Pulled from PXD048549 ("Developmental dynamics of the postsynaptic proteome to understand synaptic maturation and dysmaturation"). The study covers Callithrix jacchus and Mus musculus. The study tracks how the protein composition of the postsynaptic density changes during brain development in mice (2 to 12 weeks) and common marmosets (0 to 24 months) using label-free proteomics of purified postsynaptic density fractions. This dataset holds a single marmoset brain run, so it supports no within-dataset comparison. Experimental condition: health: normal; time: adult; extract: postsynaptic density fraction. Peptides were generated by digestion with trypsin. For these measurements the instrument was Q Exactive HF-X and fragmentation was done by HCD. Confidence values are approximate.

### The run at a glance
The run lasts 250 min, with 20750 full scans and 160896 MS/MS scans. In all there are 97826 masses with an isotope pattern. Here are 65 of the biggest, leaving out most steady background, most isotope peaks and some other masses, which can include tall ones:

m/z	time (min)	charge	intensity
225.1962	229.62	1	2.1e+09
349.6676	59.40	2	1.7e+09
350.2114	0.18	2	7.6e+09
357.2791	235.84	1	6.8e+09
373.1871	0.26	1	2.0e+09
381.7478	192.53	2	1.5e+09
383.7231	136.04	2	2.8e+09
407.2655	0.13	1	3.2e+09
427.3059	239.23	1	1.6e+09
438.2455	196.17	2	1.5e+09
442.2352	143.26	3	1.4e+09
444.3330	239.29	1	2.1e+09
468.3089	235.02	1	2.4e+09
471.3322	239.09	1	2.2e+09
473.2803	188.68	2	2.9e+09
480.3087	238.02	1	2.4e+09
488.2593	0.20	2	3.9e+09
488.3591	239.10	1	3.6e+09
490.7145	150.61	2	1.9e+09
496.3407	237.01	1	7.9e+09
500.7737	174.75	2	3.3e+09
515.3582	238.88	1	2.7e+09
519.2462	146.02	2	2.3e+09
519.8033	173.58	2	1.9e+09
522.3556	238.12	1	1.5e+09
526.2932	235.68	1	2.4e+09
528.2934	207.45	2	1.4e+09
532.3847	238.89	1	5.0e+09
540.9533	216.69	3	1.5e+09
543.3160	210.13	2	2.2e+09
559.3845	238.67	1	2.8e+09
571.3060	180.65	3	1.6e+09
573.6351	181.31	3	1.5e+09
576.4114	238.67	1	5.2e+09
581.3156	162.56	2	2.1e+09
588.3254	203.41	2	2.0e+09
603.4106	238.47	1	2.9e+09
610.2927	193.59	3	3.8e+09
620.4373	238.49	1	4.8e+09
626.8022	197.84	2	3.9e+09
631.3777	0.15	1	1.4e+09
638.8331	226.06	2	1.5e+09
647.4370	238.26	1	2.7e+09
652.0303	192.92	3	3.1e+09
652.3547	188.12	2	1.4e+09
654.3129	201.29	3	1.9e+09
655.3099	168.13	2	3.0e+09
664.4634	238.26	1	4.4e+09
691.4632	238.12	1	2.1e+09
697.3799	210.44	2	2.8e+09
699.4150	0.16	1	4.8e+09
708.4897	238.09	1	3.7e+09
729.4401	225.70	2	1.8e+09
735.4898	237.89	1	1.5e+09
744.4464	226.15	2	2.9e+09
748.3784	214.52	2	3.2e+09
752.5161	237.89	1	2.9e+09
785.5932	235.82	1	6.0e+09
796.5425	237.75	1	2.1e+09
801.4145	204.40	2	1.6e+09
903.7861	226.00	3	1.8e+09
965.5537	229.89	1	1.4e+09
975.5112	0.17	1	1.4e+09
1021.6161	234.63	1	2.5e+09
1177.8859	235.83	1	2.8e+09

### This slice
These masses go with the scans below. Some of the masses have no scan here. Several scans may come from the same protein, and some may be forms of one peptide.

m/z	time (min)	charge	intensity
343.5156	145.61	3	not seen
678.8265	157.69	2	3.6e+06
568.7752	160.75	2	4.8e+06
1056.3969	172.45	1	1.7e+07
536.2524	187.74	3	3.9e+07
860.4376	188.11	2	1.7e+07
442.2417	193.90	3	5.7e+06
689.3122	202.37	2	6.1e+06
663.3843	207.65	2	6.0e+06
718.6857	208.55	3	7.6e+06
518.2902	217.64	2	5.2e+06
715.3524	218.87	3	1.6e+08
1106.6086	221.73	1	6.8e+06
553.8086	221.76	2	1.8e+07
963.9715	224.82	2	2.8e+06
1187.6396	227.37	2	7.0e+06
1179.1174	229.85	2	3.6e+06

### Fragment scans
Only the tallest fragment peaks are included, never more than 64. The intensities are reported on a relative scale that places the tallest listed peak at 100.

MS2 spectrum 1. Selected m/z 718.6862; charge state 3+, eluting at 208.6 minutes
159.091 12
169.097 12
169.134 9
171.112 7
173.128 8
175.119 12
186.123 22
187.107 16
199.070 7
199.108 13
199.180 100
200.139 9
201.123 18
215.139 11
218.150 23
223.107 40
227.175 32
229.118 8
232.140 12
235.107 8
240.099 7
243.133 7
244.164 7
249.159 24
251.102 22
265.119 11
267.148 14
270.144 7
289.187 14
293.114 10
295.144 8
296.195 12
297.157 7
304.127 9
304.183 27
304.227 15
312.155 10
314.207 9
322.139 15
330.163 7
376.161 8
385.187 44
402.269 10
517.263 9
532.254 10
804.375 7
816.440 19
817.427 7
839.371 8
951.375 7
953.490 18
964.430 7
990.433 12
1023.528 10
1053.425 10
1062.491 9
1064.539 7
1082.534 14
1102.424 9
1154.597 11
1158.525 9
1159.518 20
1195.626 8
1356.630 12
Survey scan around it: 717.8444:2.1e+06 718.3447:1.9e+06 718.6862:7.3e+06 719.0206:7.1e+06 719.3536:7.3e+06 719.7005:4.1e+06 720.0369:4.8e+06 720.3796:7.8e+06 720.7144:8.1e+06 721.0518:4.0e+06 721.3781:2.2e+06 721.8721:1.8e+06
Ranking:
1) LLSYASYC[Carboxymethyl]IEHGDLELAAK, probability 99%
From: MICOS complex subunit MIC60 (IMMT, U3D5W3)
Assigned peaks: 218.150 -> y2 | 289.187 -> y3 | 402.269 -> y4 | 816.440 -> y8 | 953.490 -> y9 | 1082.534 -> y10 | 1195.626 -> y11 | 1356.630 -> y12 | 964.430 -> y17++ | 227.175 -> b2 | 314.207 -> b3 | 200.139 -> y2-H2O | 201.123 -> y2-NH3 | 1064.539 -> y10-H2O | 296.195 -> b3-H2O | 199.180 -> a2 | 304.127 -> int. SYA-H2O | 322.139 -> int. SYA

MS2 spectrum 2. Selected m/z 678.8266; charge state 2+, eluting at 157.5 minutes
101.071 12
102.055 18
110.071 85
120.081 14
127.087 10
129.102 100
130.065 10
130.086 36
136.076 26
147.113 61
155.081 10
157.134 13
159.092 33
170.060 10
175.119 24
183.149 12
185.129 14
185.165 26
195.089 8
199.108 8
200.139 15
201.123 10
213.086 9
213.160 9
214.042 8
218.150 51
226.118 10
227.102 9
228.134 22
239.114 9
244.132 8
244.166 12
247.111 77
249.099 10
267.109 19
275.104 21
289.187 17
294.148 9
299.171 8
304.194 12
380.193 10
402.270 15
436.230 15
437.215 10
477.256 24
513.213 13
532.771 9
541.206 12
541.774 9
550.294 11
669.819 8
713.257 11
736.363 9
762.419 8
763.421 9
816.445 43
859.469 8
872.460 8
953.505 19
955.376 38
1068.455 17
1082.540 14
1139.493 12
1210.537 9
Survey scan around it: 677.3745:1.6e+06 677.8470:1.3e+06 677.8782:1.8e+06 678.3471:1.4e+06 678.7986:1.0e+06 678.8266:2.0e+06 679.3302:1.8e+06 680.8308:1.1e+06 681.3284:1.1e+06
Relative to scan 1, the neutral mass is about 797.40 Da lighter. The peaks in common include scan 1's y2, y3, y4, y8, y9 and y10.
Ranking:
1) C[Carboxymethyl]IEHGDLELAAK, probability 99%
From: MICOS complex subunit MIC60 (IMMT, U3D5W3)
Assigned peaks: 147.113 -> y1 | 218.150 -> y2 | 289.187 -> y3 | 402.270 -> y4 | 816.445 -> y8 | 953.505 -> y9 | 477.256 -> y9++ | 1082.540 -> y10 | 541.774 -> y10++ | 275.104 -> b2 | 541.206 -> b4 | 713.257 -> b6 | 955.376 -> b8 | 1068.455 -> b9 | 1139.493 -> b10 | 1210.537 -> b11 | 129.102 -> y1-H2O | 130.086 -> y1-NH3 | 200.139 -> y2-H2O | 201.123 -> y2-NH3 | 532.771 -> y10-H2O++ | 247.111 -> a2 | 513.213 -> a4 | 669.819 -> parent-H2O++ | 157.134 -> int. LA-CO | 185.129 -> int. LA | 195.089 -> int. HG | 239.114 -> int. EH-CO | 249.099 -> int. EH-H2O | 267.109 -> int. EH | 380.193 -> int. IEH | 437.215 -> int. IEHG | 102.055 -> Imm-E | 110.071 -> Imm-H

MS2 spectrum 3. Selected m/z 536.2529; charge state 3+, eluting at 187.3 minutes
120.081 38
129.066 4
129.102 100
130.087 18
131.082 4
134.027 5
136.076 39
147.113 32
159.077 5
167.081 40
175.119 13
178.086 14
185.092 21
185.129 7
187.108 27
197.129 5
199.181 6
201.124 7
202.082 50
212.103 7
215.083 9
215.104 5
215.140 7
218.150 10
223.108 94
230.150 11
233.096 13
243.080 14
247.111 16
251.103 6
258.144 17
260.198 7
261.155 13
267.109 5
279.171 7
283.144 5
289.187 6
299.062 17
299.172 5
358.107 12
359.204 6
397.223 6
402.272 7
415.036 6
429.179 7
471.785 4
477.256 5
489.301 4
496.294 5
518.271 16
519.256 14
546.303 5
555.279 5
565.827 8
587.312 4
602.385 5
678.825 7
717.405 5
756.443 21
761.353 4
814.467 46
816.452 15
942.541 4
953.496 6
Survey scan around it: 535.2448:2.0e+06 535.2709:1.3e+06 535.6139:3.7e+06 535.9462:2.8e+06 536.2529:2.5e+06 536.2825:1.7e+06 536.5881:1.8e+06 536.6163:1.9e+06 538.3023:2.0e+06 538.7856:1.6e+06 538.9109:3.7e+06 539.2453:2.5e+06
Relative to scan 2, this peptide measures about 250.10 Da heavier. The peaks in common include that scan's y1, y2, y3, y4, y8 and y9++.
Ranking:
1) SYC[Carboxymethyl]IEHGDLELAAK, probability 99%
From: MICOS complex subunit MIC60 (IMMT, U3D5W3)
Assigned peaks: 147.113 -> y1 | 218.150 -> y2 | 289.187 -> y3 | 402.272 -> y4 | 816.452 -> y8 | 477.256 -> y9++ | 678.825 -> y12++ | 251.103 -> b2 | 129.102 -> y1-H2O | 130.087 -> y1-NH3 | 201.124 -> y2-NH3 | 233.096 -> b2-H2O | 223.108 -> a2 | 136.076 -> Imm-Y

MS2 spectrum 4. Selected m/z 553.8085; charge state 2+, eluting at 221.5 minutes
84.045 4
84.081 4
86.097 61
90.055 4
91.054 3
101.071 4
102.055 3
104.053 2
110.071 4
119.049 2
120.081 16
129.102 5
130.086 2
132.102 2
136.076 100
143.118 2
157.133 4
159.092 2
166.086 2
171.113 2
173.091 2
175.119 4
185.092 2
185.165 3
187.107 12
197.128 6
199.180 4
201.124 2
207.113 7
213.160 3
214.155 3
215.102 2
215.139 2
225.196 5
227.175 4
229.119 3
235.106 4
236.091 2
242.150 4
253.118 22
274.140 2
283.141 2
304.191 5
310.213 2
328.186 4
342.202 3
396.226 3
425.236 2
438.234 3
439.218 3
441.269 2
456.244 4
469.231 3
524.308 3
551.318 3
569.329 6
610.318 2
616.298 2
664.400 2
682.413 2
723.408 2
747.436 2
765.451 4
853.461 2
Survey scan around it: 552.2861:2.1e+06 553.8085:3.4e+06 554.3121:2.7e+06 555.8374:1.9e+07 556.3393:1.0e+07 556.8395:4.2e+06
Ranking:
1) QIVDILTAYA, probability 99%
From: MICOS complex subunit MIC60 (IMMT, U3D5W3)
Assigned peaks: 90.055 -> y1 | 253.118 -> y2 | 242.150 -> b2 | 456.244 -> b4 | 569.329 -> b5 | 682.413 -> b6 | 235.106 -> y2-H2O | 438.234 -> b4-H2O | 439.218 -> b4-NH3 | 551.318 -> b5-H2O | 664.400 -> b6-H2O | 765.451 -> b7-H2O | 101.071 -> a1 | 214.155 -> a2 | 173.091 -> int. TA | 185.165 -> int. IV-CO | 187.107 -> int. VD-CO | 197.128 -> int. LT-H2O | 199.180 -> int. IL-CO | 201.124 -> int. DI-CO | 213.160 -> int. IV | 215.102 -> int. VD | 215.139 -> int. LT | 227.175 -> int. IL | 229.119 -> int. DI | 328.186 -> int. IVD | 342.202 -> int. DIL | 441.269 -> int. IVDI | 84.045 -> Imm-Q-NH3 | 86.097 -> Imm-L/I | 136.076 -> Imm-Y

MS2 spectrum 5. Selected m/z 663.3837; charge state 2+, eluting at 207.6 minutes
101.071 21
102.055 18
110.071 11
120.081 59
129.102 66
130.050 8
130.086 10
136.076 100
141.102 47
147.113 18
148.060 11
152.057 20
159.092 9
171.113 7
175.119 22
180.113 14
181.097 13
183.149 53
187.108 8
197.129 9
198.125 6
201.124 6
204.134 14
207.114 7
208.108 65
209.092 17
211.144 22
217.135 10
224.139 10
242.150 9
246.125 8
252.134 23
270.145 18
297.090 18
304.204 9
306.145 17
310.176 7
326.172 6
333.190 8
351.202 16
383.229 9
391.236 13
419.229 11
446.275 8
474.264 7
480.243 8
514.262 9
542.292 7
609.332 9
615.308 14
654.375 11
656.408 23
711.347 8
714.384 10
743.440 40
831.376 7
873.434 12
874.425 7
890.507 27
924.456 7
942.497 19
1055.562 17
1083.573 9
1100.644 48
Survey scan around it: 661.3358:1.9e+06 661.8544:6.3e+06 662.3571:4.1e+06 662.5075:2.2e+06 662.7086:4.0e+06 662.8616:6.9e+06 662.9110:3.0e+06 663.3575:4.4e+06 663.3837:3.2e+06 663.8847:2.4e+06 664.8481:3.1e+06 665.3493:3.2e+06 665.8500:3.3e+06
Ranking:
1) QPPLFSPLISAR, probability 99%
From: Intersectin 2 (ITSN2, F7HQ88)
Assigned peaks: 175.119 -> y1 | 333.190 -> y3 | 446.275 -> y4 | 656.408 -> y6 | 743.440 -> y7 | 890.507 -> y8 | 1100.644 -> y10 | 208.108 -> b2-H2O | 209.092 -> b2-NH3 | 306.145 -> b3-NH3 | 419.229 -> b4-NH3 | 101.071 -> a1 | 198.125 -> a2 | 654.375 -> parent-H2O++ | 120.081 -> Imm-F

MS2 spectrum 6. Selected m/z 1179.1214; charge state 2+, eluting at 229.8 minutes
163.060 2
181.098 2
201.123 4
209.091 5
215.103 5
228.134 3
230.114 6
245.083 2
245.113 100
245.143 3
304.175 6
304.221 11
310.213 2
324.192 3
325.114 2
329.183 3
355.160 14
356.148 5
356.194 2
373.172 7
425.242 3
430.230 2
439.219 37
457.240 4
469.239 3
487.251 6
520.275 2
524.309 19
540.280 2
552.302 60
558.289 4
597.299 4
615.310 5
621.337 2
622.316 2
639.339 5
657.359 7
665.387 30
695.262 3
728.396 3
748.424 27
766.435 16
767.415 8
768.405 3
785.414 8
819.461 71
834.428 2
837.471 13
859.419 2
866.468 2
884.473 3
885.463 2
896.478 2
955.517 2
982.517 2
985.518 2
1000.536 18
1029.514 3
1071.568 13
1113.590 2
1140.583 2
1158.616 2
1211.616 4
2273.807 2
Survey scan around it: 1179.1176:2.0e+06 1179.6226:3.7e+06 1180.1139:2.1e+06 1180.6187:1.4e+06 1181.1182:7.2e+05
Ranking:
1) [Gln->pyro-Glu]-QIVDILTAYASAVGIGTTQVQPE, probability 99%
From: MICOS complex subunit MIC60 (IMMT, U3D5W3)
Assigned peaks: 245.113 -> y2 | 373.172 -> y3 | 859.419 -> y8 | 1029.514 -> y10 | 324.192 -> b3 | 439.219 -> b4 | 552.302 -> b5 | 665.387 -> b6 | 766.435 -> b7 | 837.471 -> b8 | 1000.536 -> b9 | 1071.568 -> b10 | 355.160 -> y3-H2O | 356.148 -> y3-NH3 | 748.424 -> b7-H2O | 819.461 -> b8-H2O | 982.517 -> b9-H2O | 524.309 -> a5 | 215.103 -> int. VD | 228.134 -> int. QV | 230.114 -> int. TQ | 329.183 -> int. TQV | 356.194 -> int. QVQ | 430.230 -> int. TTQV | 457.240 -> int. TQVQ

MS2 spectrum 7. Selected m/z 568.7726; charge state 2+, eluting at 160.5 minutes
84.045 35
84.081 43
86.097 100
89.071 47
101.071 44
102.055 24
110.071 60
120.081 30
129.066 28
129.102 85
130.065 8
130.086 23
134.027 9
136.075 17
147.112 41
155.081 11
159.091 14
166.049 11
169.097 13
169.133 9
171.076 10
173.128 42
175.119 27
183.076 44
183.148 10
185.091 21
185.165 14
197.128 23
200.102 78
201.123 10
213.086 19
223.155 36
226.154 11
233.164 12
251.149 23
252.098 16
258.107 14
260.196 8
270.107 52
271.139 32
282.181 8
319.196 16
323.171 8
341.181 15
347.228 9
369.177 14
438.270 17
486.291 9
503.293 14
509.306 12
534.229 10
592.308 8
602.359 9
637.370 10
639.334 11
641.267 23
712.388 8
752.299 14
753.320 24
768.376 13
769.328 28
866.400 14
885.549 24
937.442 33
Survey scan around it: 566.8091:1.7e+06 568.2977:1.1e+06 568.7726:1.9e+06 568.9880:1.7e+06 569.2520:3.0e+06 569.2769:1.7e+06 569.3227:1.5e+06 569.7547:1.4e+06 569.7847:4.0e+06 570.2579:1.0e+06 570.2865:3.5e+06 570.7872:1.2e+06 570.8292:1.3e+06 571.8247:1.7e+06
Ranking:
1) AQALC[Carboxymethyl]SWTAK, probability 99%
From: Intersectin 2 (ITSN2, F7HQ88)
Assigned peaks: 147.112 -> y1 | 319.196 -> y3 | 592.308 -> y5 | 753.320 -> y6 | 866.400 -> y7 | 937.442 -> y8 | 200.102 -> b2 | 271.139 -> b3 | 129.102 -> y1-H2O | 130.086 -> y1-NH3 | 201.123 -> y2-NH3 | 183.076 -> b2-NH3 | 84.045 -> Imm-Q-NH3 | 84.081 -> Imm-K-NH3 | 86.097 -> Imm-L/I | 101.071 -> Imm-Q | 159.091 -> Imm-W

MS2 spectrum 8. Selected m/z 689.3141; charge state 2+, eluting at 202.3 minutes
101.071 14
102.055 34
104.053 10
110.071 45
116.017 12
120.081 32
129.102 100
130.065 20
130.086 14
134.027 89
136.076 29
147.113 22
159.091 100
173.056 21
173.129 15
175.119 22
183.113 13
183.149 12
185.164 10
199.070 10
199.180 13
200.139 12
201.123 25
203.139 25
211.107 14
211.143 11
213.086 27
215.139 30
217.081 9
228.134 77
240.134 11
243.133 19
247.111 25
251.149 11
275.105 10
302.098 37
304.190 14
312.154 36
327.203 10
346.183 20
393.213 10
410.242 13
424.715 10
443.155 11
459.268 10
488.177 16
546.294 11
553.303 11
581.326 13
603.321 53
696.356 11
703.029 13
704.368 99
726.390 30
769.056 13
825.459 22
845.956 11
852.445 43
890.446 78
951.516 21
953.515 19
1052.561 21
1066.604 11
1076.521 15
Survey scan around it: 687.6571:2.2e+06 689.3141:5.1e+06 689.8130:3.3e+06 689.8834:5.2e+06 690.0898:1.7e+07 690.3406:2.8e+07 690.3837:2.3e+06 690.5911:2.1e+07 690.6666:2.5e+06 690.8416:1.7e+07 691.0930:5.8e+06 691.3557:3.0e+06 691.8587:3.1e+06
Ranking:
1) DGEWWTGSIGNR, probability 99%
From: Intersectin 2 (ITSN2, F7HQ88)
Assigned peaks: 175.119 -> y1 | 346.183 -> y3 | 459.268 -> y4 | 546.294 -> y5 | 603.321 -> y6 | 704.368 -> y7 | 890.446 -> y8 | 1076.521 -> y9 | 173.056 -> b2 | 302.098 -> b3 | 488.177 -> b4 | 102.055 -> Imm-E | 159.091 -> Imm-W

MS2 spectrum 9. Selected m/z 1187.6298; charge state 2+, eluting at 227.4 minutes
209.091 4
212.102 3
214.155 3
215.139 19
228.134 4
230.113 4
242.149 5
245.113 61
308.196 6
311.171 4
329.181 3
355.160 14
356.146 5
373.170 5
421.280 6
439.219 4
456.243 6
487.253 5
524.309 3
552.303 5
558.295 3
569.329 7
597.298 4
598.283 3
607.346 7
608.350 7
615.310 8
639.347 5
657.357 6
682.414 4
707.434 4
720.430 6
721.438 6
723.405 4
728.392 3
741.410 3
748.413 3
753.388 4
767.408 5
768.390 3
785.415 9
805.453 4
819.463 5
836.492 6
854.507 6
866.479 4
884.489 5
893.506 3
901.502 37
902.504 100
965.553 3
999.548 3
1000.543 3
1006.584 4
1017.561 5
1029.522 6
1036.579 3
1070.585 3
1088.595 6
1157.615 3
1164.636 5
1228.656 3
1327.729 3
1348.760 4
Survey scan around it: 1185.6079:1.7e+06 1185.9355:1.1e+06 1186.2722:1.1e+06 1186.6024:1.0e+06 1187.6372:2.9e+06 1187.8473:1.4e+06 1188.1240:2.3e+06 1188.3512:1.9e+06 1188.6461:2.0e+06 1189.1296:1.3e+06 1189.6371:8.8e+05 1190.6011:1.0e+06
Against scan 6, this peptide measures about 17.02 Da heavier. The peaks in common include scan 6's y2, y3 and y10. Moved by the same mass: scan 6's b4 to 456.243, b5 to 569.329, b6 to 682.414, b8 to 854.507, b9 to 1017.561.
Ranking:
1) QIVDILTAYASAVGIGTTQVQPE, probability 90%
From: MICOS complex subunit MIC60 (IMMT, U3D5W3)
Assigned peaks: 245.113 -> y2 | 373.170 -> y3 | 1029.522 -> y10 | 242.149 -> b2 | 456.243 -> b4 | 569.329 -> b5 | 682.414 -> b6 | 854.507 -> b8 | 1017.561 -> b9 | 1088.595 -> b10 | 355.160 -> y3-H2O | 356.146 -> y3-NH3 | 439.219 -> b4-NH3 | 552.303 -> b5-NH3 | 836.492 -> b8-H2O | 999.548 -> b9-H2O | 1000.543 -> b9-NH3 | 1070.585 -> b10-H2O | 1157.615 -> b11-H2O | 1228.656 -> b12-H2O | 1327.729 -> b13-H2O | 214.155 -> a2 | 212.102 -> int. ASA-H2O | 228.134 -> int. AVG | 230.113 -> int. ASA | 311.171 -> int. TQV-H2O | 329.181 -> int. TQV

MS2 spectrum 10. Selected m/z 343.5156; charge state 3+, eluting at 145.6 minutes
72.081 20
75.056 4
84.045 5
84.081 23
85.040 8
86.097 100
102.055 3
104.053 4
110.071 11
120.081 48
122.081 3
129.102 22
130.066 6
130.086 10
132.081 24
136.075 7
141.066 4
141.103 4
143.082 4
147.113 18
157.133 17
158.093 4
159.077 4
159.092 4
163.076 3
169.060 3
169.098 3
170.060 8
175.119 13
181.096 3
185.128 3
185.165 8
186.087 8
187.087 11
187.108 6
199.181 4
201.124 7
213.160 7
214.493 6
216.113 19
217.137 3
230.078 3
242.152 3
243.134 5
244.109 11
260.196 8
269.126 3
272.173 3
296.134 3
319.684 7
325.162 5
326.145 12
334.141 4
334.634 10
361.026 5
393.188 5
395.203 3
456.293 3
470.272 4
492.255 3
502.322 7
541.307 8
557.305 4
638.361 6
Ranking:
1) GWFPASHVK, probability 99%
From: Intersectin 2 (ITSN2, F7HQ88)
Assigned peaks: 147.113 -> y1 | 470.272 -> y4 | 541.307 -> y5 | 638.361 -> y6 | 319.684 -> y6++ | 244.109 -> b2 | 129.102 -> y1-H2O | 130.086 -> y1-NH3 | 216.113 -> a2 | 296.134 -> int. ASH | 393.188 -> int. PASH | 395.203 -> int. ASHV | 492.255 -> int. PASHV | 72.081 -> Imm-V | 84.081 -> Imm-K-NH3 | 110.071 -> Imm-H | 120.081 -> Imm-F | 159.092 -> Imm-W

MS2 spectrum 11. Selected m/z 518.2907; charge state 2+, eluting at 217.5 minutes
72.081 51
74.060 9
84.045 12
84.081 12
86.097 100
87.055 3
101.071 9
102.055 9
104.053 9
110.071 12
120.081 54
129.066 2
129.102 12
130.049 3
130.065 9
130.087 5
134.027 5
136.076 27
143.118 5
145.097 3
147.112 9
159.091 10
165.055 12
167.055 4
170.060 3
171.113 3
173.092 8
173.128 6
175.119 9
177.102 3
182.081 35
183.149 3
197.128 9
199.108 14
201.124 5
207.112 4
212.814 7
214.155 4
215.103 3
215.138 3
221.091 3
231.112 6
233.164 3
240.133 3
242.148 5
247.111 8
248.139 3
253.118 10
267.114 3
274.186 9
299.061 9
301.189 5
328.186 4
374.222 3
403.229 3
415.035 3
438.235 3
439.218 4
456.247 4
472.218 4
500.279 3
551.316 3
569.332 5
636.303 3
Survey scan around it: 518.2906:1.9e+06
Relative to scan 4, this peptide measures about 71.04 Da lighter. Shared peaks include scan 4's b2, b4 and b5. Moved by the same mass: that scan's y2 to 182.081 (y1 here).
Ranking:
1) QIVDILTAY, probability 70%
From: MICOS complex subunit MIC60 (IMMT, U3D5W3), if the peptide is right
Assigned peaks: 182.081 -> y1 | 253.118 -> y2 | 242.148 -> b2 | 456.247 -> b4 | 569.332 -> b5 | 438.235 -> b4-H2O | 439.218 -> b4-NH3 | 551.316 -> b5-H2O | 101.071 -> a1 | 214.155 -> a2 | 145.097 -> int. TA-CO | 173.092 -> int. TA | 197.128 -> int. LT-H2O | 215.103 -> int. VD | 215.138 -> int. LT | 328.186 -> int. IVD | 72.081 -> Imm-V | 74.060 -> Imm-T | 84.045 -> Imm-Q-NH3 | 86.097 -> Imm-L/I | 136.076 -> Imm-Y

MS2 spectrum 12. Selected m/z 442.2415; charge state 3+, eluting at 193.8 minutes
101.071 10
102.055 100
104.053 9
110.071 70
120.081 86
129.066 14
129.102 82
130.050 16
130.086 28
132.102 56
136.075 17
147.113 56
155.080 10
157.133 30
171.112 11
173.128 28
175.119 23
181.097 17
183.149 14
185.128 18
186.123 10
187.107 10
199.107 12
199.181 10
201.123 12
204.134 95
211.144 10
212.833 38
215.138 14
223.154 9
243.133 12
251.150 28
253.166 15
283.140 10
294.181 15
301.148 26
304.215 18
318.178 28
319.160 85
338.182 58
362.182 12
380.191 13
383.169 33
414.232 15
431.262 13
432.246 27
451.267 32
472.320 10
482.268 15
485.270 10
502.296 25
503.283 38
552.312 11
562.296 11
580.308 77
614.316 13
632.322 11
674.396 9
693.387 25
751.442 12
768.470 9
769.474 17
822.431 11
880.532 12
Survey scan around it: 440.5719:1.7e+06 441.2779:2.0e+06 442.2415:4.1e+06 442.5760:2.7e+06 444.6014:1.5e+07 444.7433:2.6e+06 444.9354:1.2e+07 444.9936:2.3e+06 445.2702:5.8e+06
Ranking:
1) SLHLELEALN[Deamidated]GK, probability 95%
From: Intersectin 2 (ITSN2, F7HQ88)
Assigned peaks: 147.113 -> y1 | 204.134 -> y2 | 319.160 -> y3 | 432.246 -> y4 | 503.283 -> y5 | 632.322 -> y6 | 201.123 -> b2 | 338.182 -> b3 | 451.267 -> b4 | 580.308 -> b5 | 693.387 -> b6 | 822.431 -> b7 | 129.102 -> y1-H2O | 130.086 -> y1-NH3 | 186.123 -> y2-H2O | 187.107 -> y2-NH3 | 301.148 -> y3-H2O | 414.232 -> y4-H2O | 614.316 -> y6-H2O | 485.270 -> y9-H2O++ | 562.296 -> b5-H2O | 173.128 -> a2 | 552.312 -> a5 | 157.133 -> int. AL-CO | 185.128 -> int. AL | 215.138 -> int. LE-CO | 223.154 -> int. LH-CO | 243.133 -> int. LE | 251.150 -> int. LH | 362.182 -> int. HLE-H2O | 380.191 -> int. HLE | 102.055 -> Imm-E | 110.071 -> Imm-H

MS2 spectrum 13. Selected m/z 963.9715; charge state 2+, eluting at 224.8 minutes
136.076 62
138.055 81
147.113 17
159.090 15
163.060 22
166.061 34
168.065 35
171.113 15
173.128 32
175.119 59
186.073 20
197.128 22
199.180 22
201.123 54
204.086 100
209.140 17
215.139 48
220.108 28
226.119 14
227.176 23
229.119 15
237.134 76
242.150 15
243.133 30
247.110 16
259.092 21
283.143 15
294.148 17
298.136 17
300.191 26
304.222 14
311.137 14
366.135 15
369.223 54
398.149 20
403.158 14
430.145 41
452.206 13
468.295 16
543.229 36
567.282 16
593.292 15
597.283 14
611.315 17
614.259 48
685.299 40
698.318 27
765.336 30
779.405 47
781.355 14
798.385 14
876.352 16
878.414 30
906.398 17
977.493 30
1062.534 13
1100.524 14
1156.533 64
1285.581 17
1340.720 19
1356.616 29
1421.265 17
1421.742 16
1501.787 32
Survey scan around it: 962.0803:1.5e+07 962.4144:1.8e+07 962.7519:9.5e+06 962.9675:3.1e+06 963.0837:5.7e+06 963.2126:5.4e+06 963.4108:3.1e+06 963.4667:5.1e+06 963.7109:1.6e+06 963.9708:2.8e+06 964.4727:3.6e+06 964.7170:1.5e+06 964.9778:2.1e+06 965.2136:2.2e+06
Ranking:
1) SLVASLAEPDFVMTDFGK, probability 90%
From: Ubiquitin-like modifier-activating enzyme 1 (UBA1, A0A5K1TY78)
Assigned peaks: 147.113 -> y1 | 567.282 -> y5 | 698.318 -> y6 | 1156.533 -> y10 | 1285.581 -> y11 | 1356.616 -> y12 | 201.123 -> b2 | 300.191 -> b3 | 173.128 -> a2

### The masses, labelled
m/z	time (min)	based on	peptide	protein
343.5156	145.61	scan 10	GWFPASHVK	ITSN2
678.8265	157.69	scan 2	C[Carboxymethyl]IEHGDLELAAK	IMMT
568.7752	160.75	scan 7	AQALC[Carboxymethyl]SWTAK	ITSN2
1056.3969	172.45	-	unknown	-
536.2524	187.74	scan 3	SYC[Carboxymethyl]IEHGDLELAAK	IMMT
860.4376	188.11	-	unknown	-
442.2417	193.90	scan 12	SLHLELEALN[Deamidated]GK	ITSN2
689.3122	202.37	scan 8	DGEWWTGSIGNR	ITSN2
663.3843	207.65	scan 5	QPPLFSPLISAR	ITSN2
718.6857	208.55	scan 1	LLSYASYC[Carboxymethyl]IEHGDLELAAK	IMMT
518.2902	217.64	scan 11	QIVDILTAY (uncertain)	IMMT, if the peptide is right
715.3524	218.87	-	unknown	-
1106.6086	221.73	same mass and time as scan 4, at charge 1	QIVDILTAYA	IMMT
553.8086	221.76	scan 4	QIVDILTAYA	IMMT
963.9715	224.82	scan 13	SLVASLAEPDFVMTDFGK	UBA1
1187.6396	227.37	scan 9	QIVDILTAYASAVGIGTTQVQPE	IMMT
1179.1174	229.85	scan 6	[Gln->pyro-Glu]-QIVDILTAYASAVGIGTTQVQPE	IMMT

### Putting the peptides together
- Scans 1, 2, 3, 4, 6 and 9: 5 peptides of MICOS complex subunit MIC60 (IMMT, U3D5W3). These scans cover residues 679-697 and 725-747 of its 747 residues. Scan 11 may belong here too.
- Scans 5, 7, 8, 10 and 12: 5 peptides of Intersectin 2 (ITSN2, F7HQ88). These scans cover residues 105-116, 490-501, 896-905, 1007-1018 and 1098-1106 of its 1690 residues.